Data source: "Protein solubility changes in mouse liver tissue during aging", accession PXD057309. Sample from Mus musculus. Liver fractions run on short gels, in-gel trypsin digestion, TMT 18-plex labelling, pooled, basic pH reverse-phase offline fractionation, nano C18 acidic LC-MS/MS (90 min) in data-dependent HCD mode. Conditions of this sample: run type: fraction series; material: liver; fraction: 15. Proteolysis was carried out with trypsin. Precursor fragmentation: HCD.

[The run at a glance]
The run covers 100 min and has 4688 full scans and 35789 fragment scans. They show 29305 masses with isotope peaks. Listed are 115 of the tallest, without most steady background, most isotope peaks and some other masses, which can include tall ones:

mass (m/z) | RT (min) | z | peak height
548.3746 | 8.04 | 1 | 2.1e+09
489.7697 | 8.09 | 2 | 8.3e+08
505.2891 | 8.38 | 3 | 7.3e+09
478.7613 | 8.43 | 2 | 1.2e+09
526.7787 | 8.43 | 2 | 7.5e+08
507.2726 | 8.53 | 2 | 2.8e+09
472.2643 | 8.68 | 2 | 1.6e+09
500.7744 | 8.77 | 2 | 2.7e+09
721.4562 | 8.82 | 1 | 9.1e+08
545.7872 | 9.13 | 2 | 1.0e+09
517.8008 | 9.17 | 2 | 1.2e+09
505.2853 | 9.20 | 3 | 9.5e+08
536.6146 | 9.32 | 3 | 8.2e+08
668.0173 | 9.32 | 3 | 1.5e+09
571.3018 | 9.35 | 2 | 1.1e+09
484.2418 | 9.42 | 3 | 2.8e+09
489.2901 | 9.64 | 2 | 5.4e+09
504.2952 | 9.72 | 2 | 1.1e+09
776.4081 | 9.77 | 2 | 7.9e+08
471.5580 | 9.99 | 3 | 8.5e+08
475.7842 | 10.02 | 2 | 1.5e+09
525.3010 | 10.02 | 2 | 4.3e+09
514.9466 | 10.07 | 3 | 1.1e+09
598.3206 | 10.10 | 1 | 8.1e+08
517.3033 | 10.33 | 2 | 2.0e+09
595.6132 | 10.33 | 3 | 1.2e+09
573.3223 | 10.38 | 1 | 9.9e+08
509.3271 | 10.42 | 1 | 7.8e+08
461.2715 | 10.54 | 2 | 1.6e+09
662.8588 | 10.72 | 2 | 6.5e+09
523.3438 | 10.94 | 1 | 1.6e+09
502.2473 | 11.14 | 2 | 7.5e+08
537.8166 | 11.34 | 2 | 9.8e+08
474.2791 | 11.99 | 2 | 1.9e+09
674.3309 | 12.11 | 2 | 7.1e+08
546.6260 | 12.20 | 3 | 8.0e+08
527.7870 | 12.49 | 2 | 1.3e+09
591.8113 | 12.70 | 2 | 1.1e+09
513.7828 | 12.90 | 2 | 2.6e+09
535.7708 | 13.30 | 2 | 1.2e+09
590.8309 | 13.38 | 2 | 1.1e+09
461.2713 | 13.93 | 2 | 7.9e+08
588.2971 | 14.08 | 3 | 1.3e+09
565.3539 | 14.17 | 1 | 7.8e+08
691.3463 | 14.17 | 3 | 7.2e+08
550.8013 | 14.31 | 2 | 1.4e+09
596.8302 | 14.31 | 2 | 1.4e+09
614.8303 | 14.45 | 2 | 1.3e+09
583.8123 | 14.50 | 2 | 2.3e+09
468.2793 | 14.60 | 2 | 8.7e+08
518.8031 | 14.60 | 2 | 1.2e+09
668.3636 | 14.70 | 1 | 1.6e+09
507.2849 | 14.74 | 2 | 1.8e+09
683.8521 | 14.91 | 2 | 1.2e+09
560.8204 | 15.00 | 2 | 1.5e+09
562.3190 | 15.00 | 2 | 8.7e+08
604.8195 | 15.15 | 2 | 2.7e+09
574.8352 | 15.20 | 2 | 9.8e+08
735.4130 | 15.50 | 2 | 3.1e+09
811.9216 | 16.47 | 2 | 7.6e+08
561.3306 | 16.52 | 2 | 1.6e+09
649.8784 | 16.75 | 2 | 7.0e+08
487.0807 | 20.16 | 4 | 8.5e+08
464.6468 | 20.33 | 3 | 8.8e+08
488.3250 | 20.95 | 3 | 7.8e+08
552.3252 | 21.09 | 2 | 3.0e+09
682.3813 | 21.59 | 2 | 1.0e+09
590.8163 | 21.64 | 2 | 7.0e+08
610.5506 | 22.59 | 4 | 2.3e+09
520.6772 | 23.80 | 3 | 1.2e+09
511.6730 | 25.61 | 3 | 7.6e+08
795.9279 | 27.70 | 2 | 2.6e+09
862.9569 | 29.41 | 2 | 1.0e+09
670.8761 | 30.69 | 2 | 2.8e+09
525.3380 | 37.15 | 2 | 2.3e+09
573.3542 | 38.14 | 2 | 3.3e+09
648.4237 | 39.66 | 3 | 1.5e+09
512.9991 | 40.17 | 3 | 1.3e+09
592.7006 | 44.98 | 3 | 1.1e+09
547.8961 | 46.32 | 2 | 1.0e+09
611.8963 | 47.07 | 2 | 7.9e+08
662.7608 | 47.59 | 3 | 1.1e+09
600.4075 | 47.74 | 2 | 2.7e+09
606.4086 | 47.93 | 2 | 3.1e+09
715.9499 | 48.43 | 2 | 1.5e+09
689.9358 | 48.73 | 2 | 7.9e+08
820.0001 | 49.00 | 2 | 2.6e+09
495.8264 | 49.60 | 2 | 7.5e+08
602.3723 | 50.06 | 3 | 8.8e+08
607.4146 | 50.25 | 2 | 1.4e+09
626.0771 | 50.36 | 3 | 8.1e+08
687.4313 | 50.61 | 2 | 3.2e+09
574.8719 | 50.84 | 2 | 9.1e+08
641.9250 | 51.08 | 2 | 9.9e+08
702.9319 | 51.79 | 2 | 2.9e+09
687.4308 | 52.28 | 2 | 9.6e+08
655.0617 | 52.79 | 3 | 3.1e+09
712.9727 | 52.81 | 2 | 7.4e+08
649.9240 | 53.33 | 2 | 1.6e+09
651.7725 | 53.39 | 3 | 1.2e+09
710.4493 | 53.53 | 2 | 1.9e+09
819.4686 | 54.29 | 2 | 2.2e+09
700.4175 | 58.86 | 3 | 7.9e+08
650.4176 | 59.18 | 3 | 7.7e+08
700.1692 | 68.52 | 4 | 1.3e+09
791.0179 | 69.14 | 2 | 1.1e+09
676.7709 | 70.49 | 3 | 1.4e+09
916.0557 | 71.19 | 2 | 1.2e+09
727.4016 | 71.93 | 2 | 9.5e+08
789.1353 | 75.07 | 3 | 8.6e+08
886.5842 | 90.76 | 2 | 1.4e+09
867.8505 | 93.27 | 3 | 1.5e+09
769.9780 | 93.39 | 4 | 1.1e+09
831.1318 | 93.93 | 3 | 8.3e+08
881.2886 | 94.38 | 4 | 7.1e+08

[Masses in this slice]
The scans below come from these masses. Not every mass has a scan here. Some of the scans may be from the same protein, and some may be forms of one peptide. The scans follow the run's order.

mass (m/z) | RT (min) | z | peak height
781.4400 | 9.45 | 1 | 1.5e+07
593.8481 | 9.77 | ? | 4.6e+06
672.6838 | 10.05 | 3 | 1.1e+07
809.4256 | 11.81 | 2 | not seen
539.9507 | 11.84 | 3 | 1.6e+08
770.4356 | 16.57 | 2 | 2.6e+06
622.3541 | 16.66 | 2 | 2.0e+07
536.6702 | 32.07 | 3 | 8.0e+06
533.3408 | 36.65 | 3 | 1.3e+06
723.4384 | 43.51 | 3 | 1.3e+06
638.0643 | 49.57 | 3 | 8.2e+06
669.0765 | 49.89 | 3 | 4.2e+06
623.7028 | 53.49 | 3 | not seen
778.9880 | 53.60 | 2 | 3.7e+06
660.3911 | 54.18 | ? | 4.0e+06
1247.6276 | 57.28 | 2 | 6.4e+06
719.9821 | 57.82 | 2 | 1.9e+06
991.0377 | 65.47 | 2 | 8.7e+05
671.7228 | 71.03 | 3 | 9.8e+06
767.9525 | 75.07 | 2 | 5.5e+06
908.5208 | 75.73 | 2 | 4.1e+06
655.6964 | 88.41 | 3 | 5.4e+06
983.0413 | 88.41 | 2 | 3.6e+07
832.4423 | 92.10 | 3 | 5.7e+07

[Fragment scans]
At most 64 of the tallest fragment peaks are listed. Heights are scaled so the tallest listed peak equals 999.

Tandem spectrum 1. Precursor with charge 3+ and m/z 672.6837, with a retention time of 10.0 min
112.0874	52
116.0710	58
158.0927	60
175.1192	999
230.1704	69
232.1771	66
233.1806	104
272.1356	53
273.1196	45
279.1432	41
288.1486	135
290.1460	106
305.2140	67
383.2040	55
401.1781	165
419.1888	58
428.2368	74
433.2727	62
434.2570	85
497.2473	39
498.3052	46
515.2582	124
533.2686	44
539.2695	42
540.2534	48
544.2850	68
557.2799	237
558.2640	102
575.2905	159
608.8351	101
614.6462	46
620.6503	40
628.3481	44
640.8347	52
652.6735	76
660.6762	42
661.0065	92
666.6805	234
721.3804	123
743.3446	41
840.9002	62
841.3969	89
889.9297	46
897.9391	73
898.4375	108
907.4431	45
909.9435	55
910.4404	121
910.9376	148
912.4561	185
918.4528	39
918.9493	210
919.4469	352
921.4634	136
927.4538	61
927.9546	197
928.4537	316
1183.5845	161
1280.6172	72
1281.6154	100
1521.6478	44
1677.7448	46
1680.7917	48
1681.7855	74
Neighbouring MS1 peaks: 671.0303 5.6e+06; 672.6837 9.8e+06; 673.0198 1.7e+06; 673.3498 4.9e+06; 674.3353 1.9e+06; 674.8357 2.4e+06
Annotated peaks: 175.1192 = y1; 290.1460 = y2; 575.2905 = y4; 288.1486 = y4²⁺; 434.2570 = b1; 498.3052 = b3²⁺; 628.3481 = b5²⁺; 721.3804 = b7²⁺; 921.4634 = b10²⁺; 158.0927 = y1-NH3; 272.1356 = y2-H2O; 273.1196 = y2-NH3; 428.2368 = y3-H2O; 557.2799 = y4-H2O; 558.2640 = y4-NH3; 279.1432 = y4-H2O²⁺; 743.3446 = y6-H2O; 912.4561 = b10-H2O²⁺; 666.6805 = precursor-H2O³⁺; 401.1781 = int. DER; 112.0874 = imm. R-NH3; 305.2140 = cleaved tag
Assignment: [+304.2071]-EK[+304.2071]EMEADERDR
Match confidence: almost certain
Could also be: nothing close
Source protein: RNA-binding protein 25 (Rbm25, B2RY56)

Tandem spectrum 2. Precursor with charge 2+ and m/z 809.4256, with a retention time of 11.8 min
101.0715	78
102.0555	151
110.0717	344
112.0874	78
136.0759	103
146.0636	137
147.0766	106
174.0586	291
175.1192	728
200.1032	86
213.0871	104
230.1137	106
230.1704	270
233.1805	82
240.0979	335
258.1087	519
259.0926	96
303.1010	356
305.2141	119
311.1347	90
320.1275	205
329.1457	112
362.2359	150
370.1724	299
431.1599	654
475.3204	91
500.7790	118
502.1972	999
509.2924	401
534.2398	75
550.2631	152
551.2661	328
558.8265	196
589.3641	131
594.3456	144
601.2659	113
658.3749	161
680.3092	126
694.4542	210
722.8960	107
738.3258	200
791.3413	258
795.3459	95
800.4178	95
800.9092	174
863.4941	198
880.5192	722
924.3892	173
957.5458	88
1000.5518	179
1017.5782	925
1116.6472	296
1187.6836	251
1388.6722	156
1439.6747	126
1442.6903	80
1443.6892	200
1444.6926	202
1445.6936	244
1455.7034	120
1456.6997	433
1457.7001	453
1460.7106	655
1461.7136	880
Annotated peaks: 175.1192 = y1; 694.4542 = y3; 880.5192 = y5; 1017.5782 = y6; 509.2924 = y6²⁺; 1116.6472 = y7; 558.8265 = y7²⁺; 1187.6836 = y8; 594.3456 = y8²⁺; 658.3749 = y9²⁺; 722.8960 = y10²⁺; 174.0586 = b1; 303.1010 = b2; 431.1599 = b3; 502.1972 = b4; 601.2659 = b5; 738.3258 = b6; 795.3459 = b7; 924.3892 = b8; 863.4941 = y5-NH3; 1000.5518 = y6-NH3; 500.7790 = y6-NH3²⁺; 146.0636 = a1; 800.4178 = precursor-H2O²⁺; 800.9092 = precursor-NH3²⁺; 200.1032 = int. QA; 230.1137 = int. EQ-CO; 240.0979 = int. EQ-H2O; 258.1087 = int. EQ; 311.1347 = int. EQA-H2O; 329.1457 = int. EQA; 101.0715 = imm. Q; 102.0555 = imm. E; 110.0717 = imm. H; 112.0874 = imm. R-NH3; 305.2141 = cleaved tag
Assignment: [+42.0106]-MEQAVHGESK[+304.2071]R
Match confidence: almost certain
Could also be: nothing close
Source protein: Sterol-4-alpha-carboxylate 3-dehydrogenase, decarboxylating (Nsdhl, Q9R1J0)

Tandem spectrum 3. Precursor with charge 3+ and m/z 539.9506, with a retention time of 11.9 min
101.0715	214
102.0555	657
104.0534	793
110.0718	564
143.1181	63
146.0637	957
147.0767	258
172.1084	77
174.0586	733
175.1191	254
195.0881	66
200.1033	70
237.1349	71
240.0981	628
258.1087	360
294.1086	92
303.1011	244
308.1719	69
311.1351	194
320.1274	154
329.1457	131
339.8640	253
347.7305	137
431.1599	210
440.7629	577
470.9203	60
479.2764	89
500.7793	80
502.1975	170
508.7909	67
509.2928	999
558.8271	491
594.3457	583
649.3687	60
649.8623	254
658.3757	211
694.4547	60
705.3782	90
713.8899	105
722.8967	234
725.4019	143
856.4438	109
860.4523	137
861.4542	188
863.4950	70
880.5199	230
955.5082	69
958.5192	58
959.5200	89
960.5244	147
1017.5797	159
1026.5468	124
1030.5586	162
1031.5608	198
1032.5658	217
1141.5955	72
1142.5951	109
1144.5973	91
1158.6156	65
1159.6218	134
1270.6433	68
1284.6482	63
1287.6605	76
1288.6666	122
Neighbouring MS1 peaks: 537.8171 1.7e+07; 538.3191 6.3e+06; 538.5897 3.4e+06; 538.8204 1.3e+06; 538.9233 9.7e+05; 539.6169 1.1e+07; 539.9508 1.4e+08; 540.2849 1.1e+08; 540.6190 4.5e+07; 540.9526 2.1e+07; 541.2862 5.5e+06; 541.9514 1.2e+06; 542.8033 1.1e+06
The same neutral mass as scan 2, at another charge and at about the same time. Shared peaks include scan 2's y3, y5, y6, y6²⁺, y7²⁺, y8²⁺, y9²⁺ and y10²⁺.
Annotated peaks: 175.1191 = y1; 694.4547 = y3; 347.7305 = y3²⁺; 880.5199 = y5; 440.7629 = y5²⁺; 1017.5797 = y6; 509.2928 = y6²⁺; 558.8271 = y7²⁺; 594.3457 = y8²⁺; 658.3757 = y9²⁺; 722.8967 = y10²⁺; 174.0586 = b1; 303.1011 = b2; 431.1599 = b3; 502.1975 = b4; 863.4950 = y5-NH3; 500.7793 = y6-NH3²⁺; 649.3687 = y9-H2O²⁺; 649.8623 = y9-NH3²⁺; 713.8899 = y10-H2O²⁺; 146.0637 = a1; 172.1084 = int. QA-CO; 195.0881 = int. HG; 200.1033 = int. QA; 237.1349 = int. VH; 240.0981 = int. EQ-H2O; 258.1087 = int. EQ; 308.1719 = int. AVH; 311.1351 = int. EQA-H2O; 329.1457 = int. EQA; 101.0715 = imm. Q; 102.0555 = imm. E; 104.0534 = imm. M; 110.0718 = imm. H
Assignment: [+42.0106]-MEQAVHGESK[+304.2071]R
Match confidence: almost certain
Could also be: nothing close
Source protein: Sterol-4-alpha-carboxylate 3-dehydrogenase, decarboxylating (Nsdhl, Q9R1J0)

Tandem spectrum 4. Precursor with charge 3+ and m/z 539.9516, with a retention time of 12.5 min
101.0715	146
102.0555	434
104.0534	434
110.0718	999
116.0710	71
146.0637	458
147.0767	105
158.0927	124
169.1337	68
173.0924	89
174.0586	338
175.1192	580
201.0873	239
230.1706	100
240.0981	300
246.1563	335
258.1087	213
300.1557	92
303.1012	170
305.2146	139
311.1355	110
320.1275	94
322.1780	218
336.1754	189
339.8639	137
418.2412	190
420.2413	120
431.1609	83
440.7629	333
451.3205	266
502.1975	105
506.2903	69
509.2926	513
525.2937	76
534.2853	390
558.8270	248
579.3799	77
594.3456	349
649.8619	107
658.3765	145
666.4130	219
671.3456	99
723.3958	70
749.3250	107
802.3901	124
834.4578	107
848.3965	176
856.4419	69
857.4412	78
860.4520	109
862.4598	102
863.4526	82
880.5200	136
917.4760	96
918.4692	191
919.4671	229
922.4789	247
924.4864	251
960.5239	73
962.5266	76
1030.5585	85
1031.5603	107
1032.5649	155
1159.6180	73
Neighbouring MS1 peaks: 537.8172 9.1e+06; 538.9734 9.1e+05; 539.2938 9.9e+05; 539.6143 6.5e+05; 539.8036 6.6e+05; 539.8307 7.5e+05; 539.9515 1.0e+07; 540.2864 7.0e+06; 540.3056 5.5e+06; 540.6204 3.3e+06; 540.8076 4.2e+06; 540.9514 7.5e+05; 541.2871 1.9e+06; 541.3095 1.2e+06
The same precursor as scan 3. Shared peaks include that scan's b4, y1, y5, y5²⁺, y6²⁺, y7²⁺, y8²⁺ and y9²⁺.
Annotated peaks: 175.1192 = y1; 880.5200 = y5; 440.7629 = y5²⁺; 509.2926 = y6²⁺; 558.8270 = y7²⁺; 594.3456 = y8²⁺; 658.3765 = y9²⁺; 174.0586 = b1; 303.1012 = b2; 431.1609 = b3; 502.1975 = b4; 158.0927 = y1-NH3; 649.8619 = y9-NH3²⁺; 146.0637 = a1; 240.0981 = int. EQ-H2O; 258.1087 = int. EQ; 101.0715 = imm. Q; 102.0555 = imm. E; 104.0534 = imm. M; 110.0718 = imm. H; 305.2146 = cleaved tag
Assignment: [+42.0106]-MEQAVHGESK[+304.2071]R
Match confidence: almost certain
Could also be: nothing close
Source protein: Sterol-4-alpha-carboxylate 3-dehydrogenase, decarboxylating (Nsdhl, Q9R1J0)

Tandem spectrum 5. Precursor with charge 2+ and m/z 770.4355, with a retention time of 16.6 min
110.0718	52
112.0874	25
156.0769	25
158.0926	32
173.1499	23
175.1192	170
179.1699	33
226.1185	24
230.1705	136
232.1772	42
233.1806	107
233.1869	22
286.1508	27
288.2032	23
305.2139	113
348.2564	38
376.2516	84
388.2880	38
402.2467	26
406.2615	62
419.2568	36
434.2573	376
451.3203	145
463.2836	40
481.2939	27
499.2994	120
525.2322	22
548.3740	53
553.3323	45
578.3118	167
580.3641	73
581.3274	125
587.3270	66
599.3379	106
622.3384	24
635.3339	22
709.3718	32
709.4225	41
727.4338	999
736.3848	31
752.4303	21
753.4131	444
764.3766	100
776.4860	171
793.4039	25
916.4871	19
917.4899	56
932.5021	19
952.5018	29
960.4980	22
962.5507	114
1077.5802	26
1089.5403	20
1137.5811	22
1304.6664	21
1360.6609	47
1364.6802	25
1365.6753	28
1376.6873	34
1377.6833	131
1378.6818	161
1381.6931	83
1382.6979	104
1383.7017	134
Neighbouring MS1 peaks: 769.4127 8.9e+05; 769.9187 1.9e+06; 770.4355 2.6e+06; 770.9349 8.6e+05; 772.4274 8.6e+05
Annotated peaks: 451.3203 = y1; 962.5507 = y6; 1077.5802 = y7; 406.2615 = b1; 463.2836 = b2; 578.3118 = b3; 635.3339 = b4; 1089.5403 = b8; 305.2139 = cleaved tag
Assignment: [+304.2071]-TGDGQTPQK[+304.2071]
Match confidence: about even
Could also be: nothing close
Source protein: Sodium/mannose cotransporter SLC5A10 (Slc5a10, Q5SWY8), if the peptide is right

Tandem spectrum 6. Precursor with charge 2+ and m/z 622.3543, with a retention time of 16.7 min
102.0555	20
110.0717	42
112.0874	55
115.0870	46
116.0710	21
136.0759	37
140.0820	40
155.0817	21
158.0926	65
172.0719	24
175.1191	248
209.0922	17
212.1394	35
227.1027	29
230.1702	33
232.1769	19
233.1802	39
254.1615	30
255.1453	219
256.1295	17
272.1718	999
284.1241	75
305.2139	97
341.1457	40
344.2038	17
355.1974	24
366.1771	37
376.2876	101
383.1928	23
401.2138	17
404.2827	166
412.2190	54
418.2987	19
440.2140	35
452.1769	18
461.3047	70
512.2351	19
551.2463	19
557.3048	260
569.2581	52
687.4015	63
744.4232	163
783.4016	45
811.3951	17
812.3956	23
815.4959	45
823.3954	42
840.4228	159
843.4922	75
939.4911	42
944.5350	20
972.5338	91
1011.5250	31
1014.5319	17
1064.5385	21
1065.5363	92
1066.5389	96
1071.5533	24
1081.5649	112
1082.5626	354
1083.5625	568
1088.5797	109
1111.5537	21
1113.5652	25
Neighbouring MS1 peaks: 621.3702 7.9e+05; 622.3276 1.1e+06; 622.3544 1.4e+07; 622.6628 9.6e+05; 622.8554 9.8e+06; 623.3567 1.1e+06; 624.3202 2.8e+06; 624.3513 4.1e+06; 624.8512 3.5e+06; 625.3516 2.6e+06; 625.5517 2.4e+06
Annotated peaks: 175.1191 = y1; 272.1718 = y2; 401.2138 = y3; 557.3048 = y5; 783.4016 = y7; 840.4228 = y8; 404.2827 = b1; 461.3047 = b2; 687.4015 = b4; 744.4232 = b5; 843.4922 = b6; 972.5338 = b7; 158.0926 = y1-NH3; 254.1615 = y2-H2O; 255.1453 = y2-NH3; 823.3954 = y8-NH3; 376.2876 = a1; 815.4959 = a6; 944.5350 = a7; 155.0817 = int. GP; 209.0922 = int. PE-H2O; 227.1027 = int. PE; 284.1241 = int. GPE; 341.1457 = int. GPEG; 383.1928 = int. PEGV; 512.2351 = int. PEGVE; 102.0555 = imm. E; 112.0874 = imm. R-NH3; 305.2139 = cleaved tag
Assignment: [+304.2071]-VGPEGVEPR
Match confidence: almost certain
Could also be: nothing close
Source protein: URB2 ribosome biogenesis 2 homolog (S. cerevisiae) (Urb2, E9Q7L1)

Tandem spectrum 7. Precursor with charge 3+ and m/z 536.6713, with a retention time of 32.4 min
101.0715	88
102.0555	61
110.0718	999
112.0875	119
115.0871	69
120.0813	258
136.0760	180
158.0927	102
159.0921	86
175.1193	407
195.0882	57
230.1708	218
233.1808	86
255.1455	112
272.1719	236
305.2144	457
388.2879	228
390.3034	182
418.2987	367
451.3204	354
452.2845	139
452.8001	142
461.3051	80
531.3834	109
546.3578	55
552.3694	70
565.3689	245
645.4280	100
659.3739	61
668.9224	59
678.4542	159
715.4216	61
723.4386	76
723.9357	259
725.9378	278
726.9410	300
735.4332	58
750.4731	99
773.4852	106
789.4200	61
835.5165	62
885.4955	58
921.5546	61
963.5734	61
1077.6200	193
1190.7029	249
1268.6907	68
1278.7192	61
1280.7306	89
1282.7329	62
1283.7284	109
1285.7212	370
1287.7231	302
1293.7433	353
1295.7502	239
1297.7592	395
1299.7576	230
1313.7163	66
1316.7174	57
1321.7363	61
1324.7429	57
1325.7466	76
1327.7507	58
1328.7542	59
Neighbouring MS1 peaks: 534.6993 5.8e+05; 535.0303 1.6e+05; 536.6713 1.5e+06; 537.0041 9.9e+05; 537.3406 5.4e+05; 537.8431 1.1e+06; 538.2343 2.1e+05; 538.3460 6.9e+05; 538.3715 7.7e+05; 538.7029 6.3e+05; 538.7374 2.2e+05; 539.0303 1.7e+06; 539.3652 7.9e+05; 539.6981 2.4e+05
Annotated peaks: 175.1193 = y1; 272.1719 = y2; 835.5165 = y4; 963.5734 = y5; 1077.6200 = y6; 1190.7029 = y7; 418.2987 = b1; 531.3834 = b2; 645.4280 = b3; 773.4852 = b4; 668.9224 = b6²⁺; 158.0927 = y1-NH3; 255.1455 = y2-NH3; 390.3034 = a1; 101.0715 = imm. Q; 112.0875 = imm. R-NH3; 305.2144 = cleaved tag
Assignment: [+304.2071]-IINQMK[+304.2071]PR
Match confidence: almost certain
Could also be: nothing close
Source protein: Cleavage and polyadenylation specificity factor subunit 2 (Cpsf2, O35218)

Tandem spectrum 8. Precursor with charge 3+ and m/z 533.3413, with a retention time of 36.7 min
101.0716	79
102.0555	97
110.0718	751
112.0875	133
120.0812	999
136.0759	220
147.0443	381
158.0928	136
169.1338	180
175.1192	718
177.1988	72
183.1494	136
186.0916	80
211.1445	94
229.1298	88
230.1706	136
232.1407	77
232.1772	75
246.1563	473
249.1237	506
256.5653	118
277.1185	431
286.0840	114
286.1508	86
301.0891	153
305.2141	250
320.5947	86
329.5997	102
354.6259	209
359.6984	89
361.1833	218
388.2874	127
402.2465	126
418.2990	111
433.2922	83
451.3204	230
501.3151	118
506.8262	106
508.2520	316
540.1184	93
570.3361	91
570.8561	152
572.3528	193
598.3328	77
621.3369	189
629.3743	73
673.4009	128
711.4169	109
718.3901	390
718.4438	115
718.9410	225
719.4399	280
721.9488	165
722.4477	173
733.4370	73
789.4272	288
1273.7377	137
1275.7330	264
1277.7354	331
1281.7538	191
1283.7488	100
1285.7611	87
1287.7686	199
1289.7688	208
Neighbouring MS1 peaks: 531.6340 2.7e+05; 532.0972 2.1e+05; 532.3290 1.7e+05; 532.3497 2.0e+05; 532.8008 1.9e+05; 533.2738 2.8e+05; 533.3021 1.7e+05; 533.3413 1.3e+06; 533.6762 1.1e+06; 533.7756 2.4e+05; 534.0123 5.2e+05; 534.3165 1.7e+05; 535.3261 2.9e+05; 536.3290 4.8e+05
Annotated peaks: 175.1192 = y1; 232.1407 = y2; 733.4370 = y6; 433.2922 = b2²⁺; 506.8262 = b3²⁺; 570.8561 = b4²⁺; 158.0928 = y1-NH3; 101.0716 = imm. Q; 112.0875 = imm. R-NH3; 120.0812 = imm. F; 305.2141 = cleaved tag
Assignment: [+304.2071]-QK[+304.2071]FQILGR
Match confidence: almost certain
Could also be: nothing close
Source protein: Nucleolar protein 14 (Nop14, Q8R3N1)

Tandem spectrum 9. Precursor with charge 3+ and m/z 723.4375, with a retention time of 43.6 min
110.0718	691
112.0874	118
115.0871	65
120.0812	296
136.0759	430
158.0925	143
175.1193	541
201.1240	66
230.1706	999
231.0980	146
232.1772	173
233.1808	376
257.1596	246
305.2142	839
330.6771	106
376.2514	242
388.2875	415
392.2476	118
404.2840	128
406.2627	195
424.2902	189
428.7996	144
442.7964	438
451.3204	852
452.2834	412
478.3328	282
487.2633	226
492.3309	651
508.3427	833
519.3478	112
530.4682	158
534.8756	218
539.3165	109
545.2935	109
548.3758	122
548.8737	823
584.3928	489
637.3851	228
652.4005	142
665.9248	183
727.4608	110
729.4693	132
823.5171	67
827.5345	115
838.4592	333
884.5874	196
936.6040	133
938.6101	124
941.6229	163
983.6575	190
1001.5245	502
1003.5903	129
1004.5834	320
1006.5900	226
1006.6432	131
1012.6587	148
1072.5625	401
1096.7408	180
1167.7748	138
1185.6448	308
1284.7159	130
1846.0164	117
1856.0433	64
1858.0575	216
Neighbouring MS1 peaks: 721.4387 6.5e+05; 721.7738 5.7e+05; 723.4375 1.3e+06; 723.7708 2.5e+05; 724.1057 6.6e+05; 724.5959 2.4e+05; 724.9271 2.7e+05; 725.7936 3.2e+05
Annotated peaks: 451.3204 = y1; 508.3427 = y2; 637.3851 = y3; 838.4592 = y5; 1001.5245 = y6; 1072.5625 = y7; 1185.6448 = y8; 1284.7159 = y9; 452.2834 = b1; 884.5874 = b2; 442.7964 = b2²⁺; 983.6575 = b3; 492.3309 = b3²⁺; 1096.7408 = b4; 548.8737 = b4²⁺; 1167.7748 = b5; 584.3928 = b5²⁺; 665.9248 = b6²⁺; 424.2902 = a1; 120.0812 = imm. F; 136.0759 = imm. Y; 305.2142 = cleaved tag
Assignment: [+304.2071]-FK[+304.2071]VIAYNSEGK[+304.2071]
Match confidence: almost certain
Could also be: nothing close
Source protein: Fibronectin type-III domain-containing protein 3A (Fndc3a, Q8BX90)

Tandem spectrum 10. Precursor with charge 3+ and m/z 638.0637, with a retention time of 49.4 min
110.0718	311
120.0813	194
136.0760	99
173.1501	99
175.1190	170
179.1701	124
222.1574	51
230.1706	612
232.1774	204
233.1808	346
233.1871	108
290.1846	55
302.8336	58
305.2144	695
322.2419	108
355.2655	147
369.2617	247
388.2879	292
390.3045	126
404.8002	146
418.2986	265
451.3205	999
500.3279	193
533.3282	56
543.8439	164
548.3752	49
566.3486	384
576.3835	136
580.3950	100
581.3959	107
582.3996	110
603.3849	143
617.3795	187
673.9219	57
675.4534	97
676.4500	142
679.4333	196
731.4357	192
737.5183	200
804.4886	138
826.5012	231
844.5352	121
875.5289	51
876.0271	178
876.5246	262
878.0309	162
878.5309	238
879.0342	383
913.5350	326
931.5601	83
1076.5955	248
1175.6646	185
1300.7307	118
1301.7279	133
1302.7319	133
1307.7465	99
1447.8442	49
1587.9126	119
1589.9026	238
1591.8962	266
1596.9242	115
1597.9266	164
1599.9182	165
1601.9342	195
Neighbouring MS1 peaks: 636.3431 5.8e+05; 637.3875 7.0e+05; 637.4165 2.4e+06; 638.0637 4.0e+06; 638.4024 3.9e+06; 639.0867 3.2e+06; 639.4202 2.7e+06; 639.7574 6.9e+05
Annotated peaks: 451.3205 = y1; 566.3486 = y2; 679.4333 = y3; 826.5012 = y4; 913.5350 = y5; 1076.5955 = y6; 1175.6646 = y7; 737.5183 = b1; 369.2617 = b1²⁺; 500.3279 = b3²⁺; 543.8439 = b4²⁺; 617.3795 = b5²⁺; 673.9219 = b6²⁺; 731.4357 = b7²⁺; 120.0813 = imm. F; 136.0760 = imm. Y; 305.2144 = cleaved tag
Assignment: [+304.2071]-K[+304.2071]VYSFLDK[+304.2071]
Match confidence: almost certain
Could also be: nothing close
Source protein: Nucleoporin NUP188 (Nup188, Q6ZQH8)

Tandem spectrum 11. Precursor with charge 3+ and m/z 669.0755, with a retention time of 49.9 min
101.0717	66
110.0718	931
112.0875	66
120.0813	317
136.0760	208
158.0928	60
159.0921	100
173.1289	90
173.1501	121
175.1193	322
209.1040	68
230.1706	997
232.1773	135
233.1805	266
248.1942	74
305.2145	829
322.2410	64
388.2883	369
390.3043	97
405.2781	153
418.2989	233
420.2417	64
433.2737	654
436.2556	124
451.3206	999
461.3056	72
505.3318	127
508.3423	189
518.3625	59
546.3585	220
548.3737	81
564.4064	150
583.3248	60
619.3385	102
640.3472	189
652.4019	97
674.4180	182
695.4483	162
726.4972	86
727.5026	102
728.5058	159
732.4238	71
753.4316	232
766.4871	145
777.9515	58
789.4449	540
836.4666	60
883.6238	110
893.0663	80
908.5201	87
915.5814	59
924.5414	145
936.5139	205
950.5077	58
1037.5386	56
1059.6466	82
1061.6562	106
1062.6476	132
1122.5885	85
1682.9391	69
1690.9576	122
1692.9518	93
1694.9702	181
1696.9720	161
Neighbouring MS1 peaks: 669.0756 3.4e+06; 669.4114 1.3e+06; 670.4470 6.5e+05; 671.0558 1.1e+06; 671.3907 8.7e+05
Annotated peaks: 451.3206 = y1; 883.6238 = y2; 433.2737 = b1; 546.3585 = b2; 674.4180 = b3; 789.4449 = b4; 936.5139 = b5; 1122.5885 = b6; 777.9515 = b7²⁺; 405.2781 = a1; 518.3625 = a2; 908.5201 = a5; 101.0717 = imm. Q; 120.0813 = imm. F; 159.0921 = imm. W; 305.2145 = cleaved tag
Assignment: [+304.2071]-QLQDFWK[+304.2071]K[+304.2071]
Match confidence: almost certain
Could also be: nothing close
Source protein: Sorting nexin-21 (Snx21, Q3UR97)

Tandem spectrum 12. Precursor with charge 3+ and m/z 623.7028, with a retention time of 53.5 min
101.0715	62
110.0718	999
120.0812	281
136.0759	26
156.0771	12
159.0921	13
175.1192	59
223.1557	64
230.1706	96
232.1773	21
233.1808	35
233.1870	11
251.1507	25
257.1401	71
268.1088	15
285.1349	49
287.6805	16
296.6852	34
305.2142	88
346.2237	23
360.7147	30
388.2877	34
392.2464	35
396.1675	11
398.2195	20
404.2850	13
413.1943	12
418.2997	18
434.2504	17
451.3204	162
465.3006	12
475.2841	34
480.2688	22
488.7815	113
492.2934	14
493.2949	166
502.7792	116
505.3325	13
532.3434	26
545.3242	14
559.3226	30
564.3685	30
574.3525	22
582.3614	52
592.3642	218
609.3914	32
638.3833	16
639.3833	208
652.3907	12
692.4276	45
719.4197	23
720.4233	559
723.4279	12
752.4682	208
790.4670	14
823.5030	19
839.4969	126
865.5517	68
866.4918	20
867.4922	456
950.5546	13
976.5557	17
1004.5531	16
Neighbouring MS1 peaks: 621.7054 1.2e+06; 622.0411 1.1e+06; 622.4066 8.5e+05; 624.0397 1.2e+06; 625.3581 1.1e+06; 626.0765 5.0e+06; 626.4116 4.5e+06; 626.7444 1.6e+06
Annotated peaks: 451.3204 = y1; 582.3614 = y2; 639.3833 = y3; 752.4682 = y4; 865.5517 = y5; 392.2464 = b1; 493.2949 = b2; 592.3642 = b3; 720.4233 = b4; 867.4922 = b5; 1004.5531 = b6; 502.7792 = b6²⁺; 559.3226 = b7²⁺; 475.2841 = b2-H2O; 574.3525 = b3-H2O; 465.3006 = a2; 564.3685 = a3; 692.4276 = a4; 839.4969 = a5; 976.5557 = a6; 223.1557 = int. HI-CO; 251.1507 = int. HI; 257.1401 = int. FH-CO; 285.1349 = int. FH; 398.2195 = int. FHI; 413.1943 = int. QFH; 101.0715 = imm. Q; 110.0718 = imm. H; 120.0812 = imm. F; 305.2142 = cleaved tag
Assignment: [+304.2071]-STVQFHILGMK[+304.2071]
Match confidence: almost certain
Could also be: nothing close
Source protein: RING finger and CHY zinc finger domain-containing protein 1 (Rchy1, Q9CR50)

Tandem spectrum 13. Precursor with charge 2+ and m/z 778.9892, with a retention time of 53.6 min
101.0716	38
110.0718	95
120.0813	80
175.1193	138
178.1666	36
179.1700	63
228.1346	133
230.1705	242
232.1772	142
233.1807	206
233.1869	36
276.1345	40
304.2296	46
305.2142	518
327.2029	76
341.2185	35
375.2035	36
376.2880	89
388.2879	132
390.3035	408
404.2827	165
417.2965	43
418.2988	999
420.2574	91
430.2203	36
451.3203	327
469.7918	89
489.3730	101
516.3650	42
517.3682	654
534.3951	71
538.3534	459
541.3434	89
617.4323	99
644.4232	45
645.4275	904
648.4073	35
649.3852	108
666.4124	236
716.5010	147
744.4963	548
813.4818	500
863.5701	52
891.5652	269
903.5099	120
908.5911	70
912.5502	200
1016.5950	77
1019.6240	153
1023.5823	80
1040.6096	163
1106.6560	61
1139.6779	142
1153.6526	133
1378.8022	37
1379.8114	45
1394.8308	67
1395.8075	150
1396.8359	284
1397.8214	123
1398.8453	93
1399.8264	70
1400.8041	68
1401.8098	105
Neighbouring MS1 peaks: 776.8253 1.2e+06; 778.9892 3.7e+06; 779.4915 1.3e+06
Annotated peaks: 451.3203 = y1; 538.3534 = y2; 666.4124 = y3; 813.4818 = y4; 912.5502 = y5; 1040.6096 = y6; 1139.6779 = y7; 418.2988 = b1; 517.3682 = b2; 645.4275 = b3; 744.4963 = b4; 891.5652 = b5; 1019.6240 = b6; 1106.6560 = b7; 648.4073 = y3-H2O; 649.3852 = y3-NH3; 1023.5823 = y6-NH3; 390.3035 = a1; 489.3730 = a2; 617.4323 = a3; 716.5010 = a4; 863.5701 = a5; 228.1346 = int. VQ; 276.1345 = int. FQ; 327.2029 = int. VQV; 375.2035 = int. QVF; 101.0716 = imm. Q; 120.0813 = imm. F; 305.2142 = cleaved tag
Assignment: [+304.2071]-LVQVFQSK[+304.2071]
Match confidence: almost certain
Could also be: nothing close
Source protein: Adenylate cyclase type 6 (Adcy6, Q01341)

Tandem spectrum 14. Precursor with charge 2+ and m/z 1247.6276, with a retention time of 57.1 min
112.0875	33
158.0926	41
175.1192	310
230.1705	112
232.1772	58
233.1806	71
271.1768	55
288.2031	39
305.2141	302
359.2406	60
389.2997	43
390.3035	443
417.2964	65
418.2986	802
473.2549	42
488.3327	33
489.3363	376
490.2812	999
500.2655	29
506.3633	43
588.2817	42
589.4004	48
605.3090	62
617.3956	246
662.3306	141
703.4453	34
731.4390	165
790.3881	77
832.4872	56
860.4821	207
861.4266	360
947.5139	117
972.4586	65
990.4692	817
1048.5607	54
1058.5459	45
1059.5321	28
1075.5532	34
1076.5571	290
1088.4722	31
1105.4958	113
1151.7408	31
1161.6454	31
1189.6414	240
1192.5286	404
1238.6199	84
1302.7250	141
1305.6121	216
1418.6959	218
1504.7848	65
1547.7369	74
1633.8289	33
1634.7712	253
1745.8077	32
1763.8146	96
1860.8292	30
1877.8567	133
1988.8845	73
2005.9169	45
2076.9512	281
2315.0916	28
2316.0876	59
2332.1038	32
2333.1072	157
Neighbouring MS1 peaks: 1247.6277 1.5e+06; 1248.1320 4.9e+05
Annotated peaks: 175.1192 = y1; 288.2031 = y2; 359.2406 = y3; 490.2812 = y4; 605.3090 = y5; 662.3306 = y6; 790.3881 = y7; 861.4266 = y8; 990.4692 = y9; 1105.4958 = y10; 1192.5286 = y11; 1305.6121 = y12; 1418.6959 = y13; 1547.7369 = y14; 1634.7712 = y15; 1763.8146 = y16; 1877.8567 = y17; 2005.9169 = y18; 2076.9512 = y19; 418.2986 = b1; 489.3363 = b2; 617.3956 = b3; 731.4390 = b4; 860.4821 = b5; 947.5139 = b6; 1076.5571 = b7; 1189.6414 = b8; 1302.7250 = b9; 1504.7848 = b11; 1633.8289 = b12; 158.0926 = y1-NH3; 271.1768 = y2-NH3; 473.2549 = y4-NH3; 588.2817 = y5-NH3; 972.4586 = y9-H2O; 1088.4722 = y10-NH3; 1745.8077 = y16-H2O; 1860.8292 = y17-NH3; 1988.8845 = y18-NH3; 1058.5459 = b7-H2O; 1059.5321 = b7-NH3; 390.3035 = a1; 589.4004 = a3; 703.4453 = a4; 832.4872 = a5; 1048.5607 = a7; 1161.6454 = a8; 1238.6199 = precursor-H2O²⁺; 112.0875 = imm. R-NH3; 305.2141 = cleaved tag
Assignment: [+304.2071]-IAQNESELISDEAQGDMALR
Match confidence: almost certain
Could also be: nothing close
Source protein: Unconventional myosin-VI (Myo6, Q64331)

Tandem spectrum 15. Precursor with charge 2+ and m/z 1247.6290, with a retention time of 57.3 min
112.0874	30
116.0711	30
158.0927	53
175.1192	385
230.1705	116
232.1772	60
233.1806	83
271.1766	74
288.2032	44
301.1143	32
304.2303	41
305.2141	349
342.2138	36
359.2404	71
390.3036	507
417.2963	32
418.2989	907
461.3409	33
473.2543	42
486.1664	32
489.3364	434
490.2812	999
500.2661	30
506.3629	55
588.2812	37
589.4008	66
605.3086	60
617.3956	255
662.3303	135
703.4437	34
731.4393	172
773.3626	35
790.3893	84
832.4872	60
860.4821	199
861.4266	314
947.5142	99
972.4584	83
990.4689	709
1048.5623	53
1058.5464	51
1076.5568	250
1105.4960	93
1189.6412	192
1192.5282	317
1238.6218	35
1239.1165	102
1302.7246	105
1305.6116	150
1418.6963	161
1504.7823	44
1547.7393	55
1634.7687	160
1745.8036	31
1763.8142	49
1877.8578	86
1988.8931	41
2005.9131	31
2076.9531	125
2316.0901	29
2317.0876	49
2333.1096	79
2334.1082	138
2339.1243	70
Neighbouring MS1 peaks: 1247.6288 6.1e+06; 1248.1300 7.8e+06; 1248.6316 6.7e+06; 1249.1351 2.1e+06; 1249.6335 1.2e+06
The same precursor as scan 14 and at about the same time. The peaks in common include scan 14's y12, y13, y14, y15, y16, y17, y18 and y19.
Annotated peaks: 175.1192 = y1; 288.2032 = y2; 359.2404 = y3; 490.2812 = y4; 605.3086 = y5; 662.3303 = y6; 790.3893 = y7; 861.4266 = y8; 990.4689 = y9; 1105.4960 = y10; 1192.5282 = y11; 1305.6116 = y12; 1418.6963 = y13; 1547.7393 = y14; 1634.7687 = y15; 1763.8142 = y16; 1877.8578 = y17; 2005.9131 = y18; 2076.9531 = y19; 418.2989 = b1; 489.3364 = b2; 617.3956 = b3; 731.4393 = b4; 860.4821 = b5; 947.5142 = b6; 1076.5568 = b7; 1189.6412 = b8; 1302.7246 = b9; 1504.7823 = b11; 158.0927 = y1-NH3; 271.1766 = y2-NH3; 342.2138 = y3-NH3; 473.2543 = y4-NH3; 588.2812 = y5-NH3; 773.3626 = y7-NH3; 972.4584 = y9-H2O; 1745.8036 = y16-H2O; 1988.8931 = y18-NH3; 1058.5464 = b7-H2O; 390.3036 = a1; 461.3409 = a2; 589.4008 = a3; 703.4437 = a4; 832.4872 = a5; 1048.5623 = a7; 1238.6218 = precursor-H2O²⁺; 1239.1165 = precursor-NH3²⁺; 301.1143 = int. QGD; 112.0874 = imm. R-NH3; 305.2141 = cleaved tag
Assignment: [+304.2071]-IAQNESELISDEAQGDMALR
Match confidence: almost certain
Could also be: nothing close
Source protein: Unconventional myosin-VI (Myo6, Q64331)

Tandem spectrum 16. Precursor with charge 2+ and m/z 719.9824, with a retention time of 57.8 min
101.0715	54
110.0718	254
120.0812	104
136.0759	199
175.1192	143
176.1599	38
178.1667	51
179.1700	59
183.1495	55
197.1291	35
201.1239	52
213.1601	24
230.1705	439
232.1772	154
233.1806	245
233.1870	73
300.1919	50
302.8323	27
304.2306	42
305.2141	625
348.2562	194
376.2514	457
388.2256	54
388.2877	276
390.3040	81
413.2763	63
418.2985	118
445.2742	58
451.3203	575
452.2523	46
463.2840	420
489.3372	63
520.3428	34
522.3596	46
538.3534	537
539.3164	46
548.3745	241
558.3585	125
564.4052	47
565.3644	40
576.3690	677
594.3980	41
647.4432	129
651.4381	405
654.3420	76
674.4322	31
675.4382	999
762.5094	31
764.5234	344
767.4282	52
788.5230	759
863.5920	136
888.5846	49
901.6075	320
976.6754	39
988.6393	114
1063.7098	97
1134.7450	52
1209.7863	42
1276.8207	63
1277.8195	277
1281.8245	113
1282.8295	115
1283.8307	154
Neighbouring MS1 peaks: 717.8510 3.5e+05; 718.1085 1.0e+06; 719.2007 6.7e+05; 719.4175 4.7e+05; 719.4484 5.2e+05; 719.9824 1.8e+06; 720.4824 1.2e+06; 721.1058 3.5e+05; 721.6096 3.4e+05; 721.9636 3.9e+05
Annotated peaks: 451.3203 = y1; 538.3534 = y2; 651.4381 = y3; 764.5234 = y4; 863.5920 = y5; 976.6754 = y6; 1063.7098 = y7; 376.2514 = b1; 463.2840 = b2; 576.3690 = b3; 675.4382 = b4; 788.5230 = b5; 901.6075 = b6; 988.6393 = b7; 520.3428 = y2-H2O; 445.2742 = b2-H2O; 558.3585 = b3-H2O; 348.2562 = a1; 548.3745 = a3; 647.4432 = a4; 201.1239 = int. SL; 213.1601 = int. LV; 300.1919 = int. SLV; 413.2763 = int. SLVL; 305.2141 = cleaved tag
Assignment: [+304.2071]-ASLVLLSK[+304.2071]
Match confidence: almost certain
Could also be: nothing close
Source protein: Synaptotagmin-16 (Syt16, Q7TN83) (or a close relative)

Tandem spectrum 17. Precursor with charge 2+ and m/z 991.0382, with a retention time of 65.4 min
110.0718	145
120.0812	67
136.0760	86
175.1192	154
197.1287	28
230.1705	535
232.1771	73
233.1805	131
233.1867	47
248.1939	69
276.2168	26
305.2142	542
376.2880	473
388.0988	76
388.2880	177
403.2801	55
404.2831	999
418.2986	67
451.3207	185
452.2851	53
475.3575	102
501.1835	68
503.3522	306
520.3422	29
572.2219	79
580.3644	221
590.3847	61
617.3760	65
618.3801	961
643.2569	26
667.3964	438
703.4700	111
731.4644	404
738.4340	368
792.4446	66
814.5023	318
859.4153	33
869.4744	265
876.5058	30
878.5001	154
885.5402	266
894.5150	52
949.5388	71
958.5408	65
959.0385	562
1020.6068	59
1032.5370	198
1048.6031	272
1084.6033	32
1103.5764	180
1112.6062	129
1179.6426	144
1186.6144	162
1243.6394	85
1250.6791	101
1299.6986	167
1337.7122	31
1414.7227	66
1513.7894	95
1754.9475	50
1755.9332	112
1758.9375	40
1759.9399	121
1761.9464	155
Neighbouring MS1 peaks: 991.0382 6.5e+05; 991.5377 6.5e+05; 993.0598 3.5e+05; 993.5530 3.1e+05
Annotated peaks: 580.3644 = y2; 667.3964 = y3; 738.4340 = y4; 869.4744 = y5; 1032.5370 = y6; 1103.5764 = y7; 404.2831 = b1; 503.3522 = b2; 618.3801 = b3; 731.4644 = b4; 878.5001 = b5; 949.5388 = b6; 1112.6062 = b7; 1243.6394 = b8; 1186.6144 = y8-CH4SO; 1299.6986 = y9-CH4SO; 1414.7227 = y10-CH4SO; 1513.7894 = y11-CH4SO; 814.5023 = b5-CH4SO; 885.5402 = b6-CH4SO; 1048.6031 = b7-CH4SO; 1179.6426 = b8-CH4SO; 1250.6791 = b9-CH4SO; 1337.7122 = b10-CH4SO; 376.2880 = a1; 475.3575 = a2; 590.3847 = a3; 703.4700 = a4; 1084.6033 = a7; 959.0385 = precursor-CH4SO²⁺; 520.3422 = int. SK[+304.2071]; 136.0760 = imm. Y; 305.2142 = cleaved tag
Assignment: [+304.2071]-VVDLM[+15.9949]AYMASK[+304.2071]E
Match confidence: almost certain
Could also be: nothing close
Source protein: Glyceraldehyde-3-phosphate dehydrogenase (Gapdh, P16858)

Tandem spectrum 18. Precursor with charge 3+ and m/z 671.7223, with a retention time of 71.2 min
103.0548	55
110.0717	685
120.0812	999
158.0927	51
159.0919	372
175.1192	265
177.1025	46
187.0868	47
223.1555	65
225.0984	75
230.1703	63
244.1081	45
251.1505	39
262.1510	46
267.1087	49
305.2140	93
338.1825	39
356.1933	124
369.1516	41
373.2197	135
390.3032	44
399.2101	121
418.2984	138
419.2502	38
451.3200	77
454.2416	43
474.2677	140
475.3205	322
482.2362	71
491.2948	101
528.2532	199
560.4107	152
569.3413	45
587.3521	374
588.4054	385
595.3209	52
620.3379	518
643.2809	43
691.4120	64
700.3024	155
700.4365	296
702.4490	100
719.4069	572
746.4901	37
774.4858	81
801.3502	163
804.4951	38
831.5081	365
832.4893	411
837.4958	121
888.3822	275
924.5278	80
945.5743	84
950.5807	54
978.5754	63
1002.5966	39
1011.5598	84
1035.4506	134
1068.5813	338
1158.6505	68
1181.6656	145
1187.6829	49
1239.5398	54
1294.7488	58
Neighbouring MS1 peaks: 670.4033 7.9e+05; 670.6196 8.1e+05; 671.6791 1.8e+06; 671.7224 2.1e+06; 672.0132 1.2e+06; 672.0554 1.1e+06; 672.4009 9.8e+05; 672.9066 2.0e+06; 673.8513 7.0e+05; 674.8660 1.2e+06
Annotated peaks: 175.1192 = y1; 373.2197 = y3; 474.2677 = y4; 587.3521 = y5; 700.4365 = y6; 837.4958 = y7; 419.2502 = y7²⁺; 924.5278 = y8; 1011.5598 = y9; 1068.5813 = y10; 1181.6656 = y11; 1294.7488 = y12; 491.2948 = b1; 620.3379 = b2; 719.4069 = b3; 832.4893 = b4; 945.5743 = b5; 1002.5966 = b6; 158.0927 = y1-NH3; 356.1933 = y3-NH3; 569.3413 = y5-H2O; 1158.6505 = b8-H2O; 691.4120 = a3; 804.4951 = a4; 223.1555 = int. HI-CO; 225.0984 = int. SH; 251.1505 = int. HI; 338.1825 = int. SHI; 369.1516 = int. GSSH; 110.0717 = imm. H; 159.0919 = imm. W; 305.2140 = cleaved tag
Assignment: [+304.2071]-WEVLIGSSHILTPTR
Match confidence: almost certain
Could also be: nothing close
Source protein: Syntaxin-binding protein 2 (Stxbp2, Q64324)

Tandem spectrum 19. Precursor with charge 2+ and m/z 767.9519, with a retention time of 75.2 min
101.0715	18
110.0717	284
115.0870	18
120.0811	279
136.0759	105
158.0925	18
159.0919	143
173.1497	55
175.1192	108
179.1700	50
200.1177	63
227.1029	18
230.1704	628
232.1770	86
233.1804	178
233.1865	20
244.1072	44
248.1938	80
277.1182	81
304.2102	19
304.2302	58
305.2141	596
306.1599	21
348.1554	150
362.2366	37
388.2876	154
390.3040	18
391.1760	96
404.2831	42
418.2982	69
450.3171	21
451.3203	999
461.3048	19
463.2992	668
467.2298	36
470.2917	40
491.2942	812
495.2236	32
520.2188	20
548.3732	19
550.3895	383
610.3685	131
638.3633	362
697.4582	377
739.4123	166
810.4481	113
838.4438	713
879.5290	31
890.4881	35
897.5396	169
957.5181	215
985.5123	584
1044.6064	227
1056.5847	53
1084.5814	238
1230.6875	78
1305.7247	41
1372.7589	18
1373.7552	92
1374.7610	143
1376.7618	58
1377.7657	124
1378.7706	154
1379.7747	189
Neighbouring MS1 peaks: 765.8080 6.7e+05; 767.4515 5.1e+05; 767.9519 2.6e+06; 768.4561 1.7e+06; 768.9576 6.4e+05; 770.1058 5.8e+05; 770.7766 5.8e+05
Annotated peaks: 451.3203 = y1; 550.3895 = y2; 697.4582 = y3; 897.5396 = y5; 1044.6064 = y6; 491.2942 = b1; 638.3633 = b2; 838.4438 = b4; 985.5123 = b5; 1084.5814 = b6; 879.5290 = y5-H2O; 463.2992 = a1; 610.3685 = a2; 739.4123 = a3; 810.4481 = a4; 957.5181 = a5; 1056.5847 = a6; 277.1182 = int. FE; 348.1554 = int. FEA; 495.2236 = int. FEAF; 120.0811 = imm. F; 159.0919 = imm. W; 305.2141 = cleaved tag
Assignment: [+304.2071]-WFEAFVK[+304.2071]
Match confidence: highly likely
Could also be: nothing close
Source protein: DnaJ homolog subfamily C member 2 (Dnajc2, P54103)

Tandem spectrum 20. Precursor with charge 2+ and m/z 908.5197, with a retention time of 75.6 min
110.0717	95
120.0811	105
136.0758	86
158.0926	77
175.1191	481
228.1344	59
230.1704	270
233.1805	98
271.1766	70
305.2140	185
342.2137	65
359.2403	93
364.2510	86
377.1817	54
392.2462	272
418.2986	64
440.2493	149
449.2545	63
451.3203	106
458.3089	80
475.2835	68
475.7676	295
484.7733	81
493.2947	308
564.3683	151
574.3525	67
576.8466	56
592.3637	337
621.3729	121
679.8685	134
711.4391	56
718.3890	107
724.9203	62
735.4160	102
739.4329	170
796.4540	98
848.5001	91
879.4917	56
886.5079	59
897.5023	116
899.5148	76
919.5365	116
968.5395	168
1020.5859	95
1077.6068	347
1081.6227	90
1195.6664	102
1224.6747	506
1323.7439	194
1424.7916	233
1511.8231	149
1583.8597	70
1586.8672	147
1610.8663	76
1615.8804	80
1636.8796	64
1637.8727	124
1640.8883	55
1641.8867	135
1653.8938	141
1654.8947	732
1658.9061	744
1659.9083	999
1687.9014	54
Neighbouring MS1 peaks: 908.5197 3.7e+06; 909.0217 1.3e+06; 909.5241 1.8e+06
Annotated peaks: 175.1191 = y1; 359.2403 = y3; 458.3089 = y4; 621.3729 = y5; 735.4160 = y6; 848.5001 = y7; 919.5365 = y8; 1020.5859 = y9; 1077.6068 = y10; 1224.6747 = y11; 1323.7439 = y12; 1424.7916 = y13; 392.2462 = b1; 493.2947 = b2; 592.3637 = b3; 739.4329 = b4; 796.4540 = b5; 897.5023 = b6; 968.5395 = b7; 1081.6227 = b8; 1195.6664 = b9; 158.0926 = y1-NH3; 271.1766 = y2-NH3; 342.2137 = y3-NH3; 718.3890 = y6-NH3; 475.2835 = b2-H2O; 574.3525 = b3-H2O; 879.4917 = b6-H2O; 364.2510 = a1; 564.3683 = a3; 711.4391 = a4; 899.5148 = precursor-H2O²⁺; 228.1344 = int. LN; 377.1817 = int. NYV; 120.0811 = imm. F; 136.0758 = imm. Y; 305.2140 = cleaved tag
Assignment: [+304.2071]-STVFGTALNYVALR
Match confidence: almost certain
Could also be: nothing close
Source protein: Lanosterol synthase (Lss, Q8BLN5)

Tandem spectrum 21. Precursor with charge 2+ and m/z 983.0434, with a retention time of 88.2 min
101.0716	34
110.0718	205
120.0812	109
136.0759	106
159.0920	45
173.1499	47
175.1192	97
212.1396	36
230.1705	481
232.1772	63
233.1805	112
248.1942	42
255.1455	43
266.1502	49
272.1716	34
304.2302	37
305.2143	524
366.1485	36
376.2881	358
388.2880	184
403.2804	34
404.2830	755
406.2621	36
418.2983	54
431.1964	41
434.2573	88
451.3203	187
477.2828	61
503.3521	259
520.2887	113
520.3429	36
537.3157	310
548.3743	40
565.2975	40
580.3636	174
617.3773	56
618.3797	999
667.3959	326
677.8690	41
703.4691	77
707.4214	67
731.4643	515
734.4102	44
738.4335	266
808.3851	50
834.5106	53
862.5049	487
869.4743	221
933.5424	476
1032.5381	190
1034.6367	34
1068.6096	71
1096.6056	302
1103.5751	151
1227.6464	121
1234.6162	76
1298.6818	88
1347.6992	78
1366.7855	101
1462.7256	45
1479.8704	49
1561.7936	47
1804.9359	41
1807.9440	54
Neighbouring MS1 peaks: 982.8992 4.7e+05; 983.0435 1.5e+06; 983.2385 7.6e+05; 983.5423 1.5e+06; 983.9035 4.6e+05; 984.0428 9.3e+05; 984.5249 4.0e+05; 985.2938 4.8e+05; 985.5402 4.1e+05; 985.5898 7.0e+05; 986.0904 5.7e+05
Compared with scan 17, the neutral mass is about 15.99 Da lighter. The peaks in common include that scan's b3, b4, y2, y3, y4, y5, y6 and y7. Moved by the same mass: scan 17's b5 to 862.5049, b6 to 933.5424, b7 to 1096.6056, b8 to 1227.6464.
Annotated peaks: 580.3636 = y2; 667.3959 = y3; 738.4335 = y4; 869.4743 = y5; 1032.5381 = y6; 1103.5751 = y7; 1234.6162 = y8; 1347.6992 = y9; 1462.7256 = y10; 1561.7936 = y11; 404.2830 = b1; 503.3521 = b2; 618.3797 = b3; 731.4643 = b4; 862.5049 = b5; 933.5424 = b6; 1096.6056 = b7; 1227.6464 = b8; 1298.6818 = b9; 376.2881 = a1; 703.4691 = a4; 834.5106 = a5; 1068.6096 = a7; 366.1485 = int. MAY; 431.1964 = int. DLMA; 520.3429 = int. SK[+304.2071]; 136.0759 = imm. Y; 305.2143 = cleaved tag
Assignment: [+304.2071]-VVDLMAYMASK[+304.2071]E
Match confidence: almost certain
Could also be: nothing close
Source protein: Glyceraldehyde-3-phosphate dehydrogenase (Gapdh, P16858)

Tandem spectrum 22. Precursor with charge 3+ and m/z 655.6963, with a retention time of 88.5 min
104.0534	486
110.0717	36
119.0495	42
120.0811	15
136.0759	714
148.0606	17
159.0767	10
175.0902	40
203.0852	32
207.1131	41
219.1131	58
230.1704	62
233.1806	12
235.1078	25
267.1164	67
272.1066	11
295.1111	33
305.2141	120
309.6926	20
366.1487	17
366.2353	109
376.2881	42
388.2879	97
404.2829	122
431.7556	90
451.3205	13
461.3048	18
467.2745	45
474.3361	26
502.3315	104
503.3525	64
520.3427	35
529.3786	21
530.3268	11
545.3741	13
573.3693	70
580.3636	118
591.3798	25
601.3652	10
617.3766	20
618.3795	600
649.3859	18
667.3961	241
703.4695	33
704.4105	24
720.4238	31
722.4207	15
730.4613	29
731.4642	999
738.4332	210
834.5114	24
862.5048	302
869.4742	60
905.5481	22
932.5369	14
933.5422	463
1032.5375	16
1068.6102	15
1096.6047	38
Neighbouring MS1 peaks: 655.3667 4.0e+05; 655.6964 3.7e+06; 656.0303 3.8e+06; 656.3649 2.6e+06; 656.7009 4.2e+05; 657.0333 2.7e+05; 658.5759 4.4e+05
Same neutral mass as scan 21, at another charge and at about the same time. The peaks in common include that scan's b5, b6, b7, y2, y3, y4, y5 and y6.
Annotated peaks: 148.0606 = y1; 580.3636 = y2; 667.3961 = y3; 738.4332 = y4; 869.4742 = y5; 1032.5375 = y6; 404.2829 = b1; 503.3525 = b2; 618.3795 = b3; 731.4642 = b4; 862.5048 = b5; 933.5422 = b6; 1096.6047 = b7; 649.3859 = y3-H2O; 720.4238 = y4-H2O; 376.2881 = a1; 703.4695 = a4; 834.5114 = a5; 905.5481 = a6; 1068.6102 = a7; 159.0767 = int. AS; 175.0902 = int. MA-CO; 203.0852 = int. MA; 207.1131 = int. AY-CO; 235.1078 = int. AY; 267.1164 = int. YM-CO; 295.1111 = int. YM; 366.1487 = int. MAY; 502.3315 = int. SK[+304.2071]-H2O; 520.3427 = int. SK[+304.2071]; 573.3693 = int. ASK[+304.2071]-H2O; 591.3798 = int. ASK[+304.2071]; 722.4207 = int. MASK[+304.2071]; 104.0534 = imm. M; 136.0759 = imm. Y; 305.2141 = cleaved tag
Assignment: [+304.2071]-VVDLMAYMASK[+304.2071]E
Match confidence: almost certain
Could also be: nothing close
Source protein: Glyceraldehyde-3-phosphate dehydrogenase (Gapdh, P16858)

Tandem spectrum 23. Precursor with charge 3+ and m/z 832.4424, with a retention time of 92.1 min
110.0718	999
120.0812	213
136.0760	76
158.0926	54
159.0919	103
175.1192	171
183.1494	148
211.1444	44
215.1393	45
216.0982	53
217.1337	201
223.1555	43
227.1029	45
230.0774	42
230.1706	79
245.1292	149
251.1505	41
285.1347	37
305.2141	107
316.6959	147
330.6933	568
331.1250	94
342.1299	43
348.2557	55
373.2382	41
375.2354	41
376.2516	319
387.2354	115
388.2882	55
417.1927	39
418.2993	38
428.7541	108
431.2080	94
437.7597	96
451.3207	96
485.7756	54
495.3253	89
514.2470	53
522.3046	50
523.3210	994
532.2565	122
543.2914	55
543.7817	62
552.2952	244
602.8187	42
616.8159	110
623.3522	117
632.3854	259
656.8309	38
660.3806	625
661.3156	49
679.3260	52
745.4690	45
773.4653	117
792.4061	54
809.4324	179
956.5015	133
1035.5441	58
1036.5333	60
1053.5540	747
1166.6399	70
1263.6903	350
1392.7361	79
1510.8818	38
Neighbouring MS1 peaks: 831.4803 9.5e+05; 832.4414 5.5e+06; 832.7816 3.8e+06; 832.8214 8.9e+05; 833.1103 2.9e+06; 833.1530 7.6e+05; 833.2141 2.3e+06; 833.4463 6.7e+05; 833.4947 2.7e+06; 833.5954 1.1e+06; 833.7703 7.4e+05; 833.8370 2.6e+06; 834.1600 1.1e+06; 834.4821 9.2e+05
Annotated peaks: 175.1192 = y1; 375.2354 = y3; 522.3046 = y4; 623.3522 = y5; 809.4324 = y6; 956.5015 = y7; 1053.5540 = y8; 1166.6399 = y9; 1263.6903 = y10; 1392.7361 = y11; 376.2516 = b1; 523.3210 = b2; 660.3806 = b3; 330.6933 = b3²⁺; 773.4653 = b4; 387.2354 = b4²⁺; 437.7597 = b5²⁺; 552.2952 = b7²⁺; 616.8159 = b8²⁺; 158.0926 = y1-NH3; 792.4061 = y6-NH3; 1035.5441 = y8-H2O; 1036.5333 = y8-NH3; 428.7541 = b5-H2O²⁺; 485.7756 = b6-H2O²⁺; 543.2914 = b7-H2O²⁺; 543.7817 = b7-NH3²⁺; 656.8309 = b9-NH3²⁺; 348.2557 = a1; 495.3253 = a2; 632.3854 = a3; 745.4690 = a4; 183.1494 = int. PI-CO; 211.1444 = int. PI; 215.1393 = int. IT; 216.0982 = int. TN; 217.1337 = int. PF-CO; 223.1555 = int. HI-CO; 227.1029 = int. EP; 230.0774 = int. ND; 245.1292 = int. PF; 251.1505 = int. HI; 285.1347 = int. FH; 331.1250 = int. TND; 342.1299 = int. DEP; 431.2080 = int. PFW; 532.2565 = int. PFWT; 679.3260 = int. PFWTF; 110.0718 = imm. H; 120.0812 = imm. F; 159.0919 = imm. W; 305.2141 = cleaved tag
Assignment: [+304.2071]-AFHITNDEPIPFWTFLSR
Match confidence: almost certain
Could also be: nothing close
Source protein: Sterol-4-alpha-carboxylate 3-dehydrogenase, decarboxylating (Nsdhl, Q9R1J0)

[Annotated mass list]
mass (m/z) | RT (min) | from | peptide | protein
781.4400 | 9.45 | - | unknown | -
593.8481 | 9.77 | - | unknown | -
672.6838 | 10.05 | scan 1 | [+304.2071]-EK[+304.2071]EMEADERDR | Rbm25
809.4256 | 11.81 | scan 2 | [+42.0106]-MEQAVHGESK[+304.2071]R | Nsdhl
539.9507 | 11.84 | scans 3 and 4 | [+42.0106]-MEQAVHGESK[+304.2071]R | Nsdhl
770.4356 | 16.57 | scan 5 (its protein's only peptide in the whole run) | [+304.2071]-TGDGQTPQK[+304.2071] (uncertain) | Slc5a10, if the peptide is right (rests on one peptide)
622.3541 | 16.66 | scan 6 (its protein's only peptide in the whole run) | [+304.2071]-VGPEGVEPR | Urb2 (rests on one peptide)
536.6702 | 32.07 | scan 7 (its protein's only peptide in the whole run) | [+304.2071]-IINQMK[+304.2071]PR | Cpsf2 (rests on one peptide)
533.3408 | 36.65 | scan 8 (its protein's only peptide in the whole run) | [+304.2071]-QK[+304.2071]FQILGR | Nop14 (rests on one peptide)
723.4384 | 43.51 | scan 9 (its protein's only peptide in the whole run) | [+304.2071]-FK[+304.2071]VIAYNSEGK[+304.2071] | Fndc3a (rests on one peptide)
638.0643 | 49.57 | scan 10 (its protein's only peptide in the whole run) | [+304.2071]-K[+304.2071]VYSFLDK[+304.2071] | Nup188 (rests on one peptide)
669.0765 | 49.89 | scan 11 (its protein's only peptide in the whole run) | [+304.2071]-QLQDFWK[+304.2071]K[+304.2071] | Snx21 (rests on one peptide)
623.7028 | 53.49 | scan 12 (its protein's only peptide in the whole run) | [+304.2071]-STVQFHILGMK[+304.2071] | Rchy1 (rests on one peptide)
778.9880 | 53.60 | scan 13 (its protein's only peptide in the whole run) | [+304.2071]-LVQVFQSK[+304.2071] | Adcy6 (rests on one peptide)
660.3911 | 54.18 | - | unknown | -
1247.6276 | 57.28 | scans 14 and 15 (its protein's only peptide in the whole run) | [+304.2071]-IAQNESELISDEAQGDMALR | Myo6 (rests on one peptide)
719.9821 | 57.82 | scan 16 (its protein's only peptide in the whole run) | [+304.2071]-ASLVLLSK[+304.2071] | Syt16 (or a close relative) (rests on one peptide)
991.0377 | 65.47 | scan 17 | [+304.2071]-VVDLM[+15.9949]AYMASK[+304.2071]E | Gapdh
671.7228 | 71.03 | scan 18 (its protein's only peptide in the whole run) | [+304.2071]-WEVLIGSSHILTPTR | Stxbp2 (rests on one peptide)
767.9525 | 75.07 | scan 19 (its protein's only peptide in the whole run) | [+304.2071]-WFEAFVK[+304.2071] | Dnajc2 (rests on one peptide)
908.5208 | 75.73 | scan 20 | [+304.2071]-STVFGTALNYVALR | Lss
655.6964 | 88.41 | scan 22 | [+304.2071]-VVDLMAYMASK[+304.2071]E | Gapdh
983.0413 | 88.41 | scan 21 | [+304.2071]-VVDLMAYMASK[+304.2071]E | Gapdh
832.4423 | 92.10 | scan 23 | [+304.2071]-AFHITNDEPIPFWTFLSR | Nsdhl

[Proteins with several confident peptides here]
- Scans 2, 3, 4 and 23: 2 peptides of Sterol-4-alpha-carboxylate 3-dehydrogenase, decarboxylating (Nsdhl, Q9R1J0). These scans cover residues 1-11 and 253-270 of its 362 residues.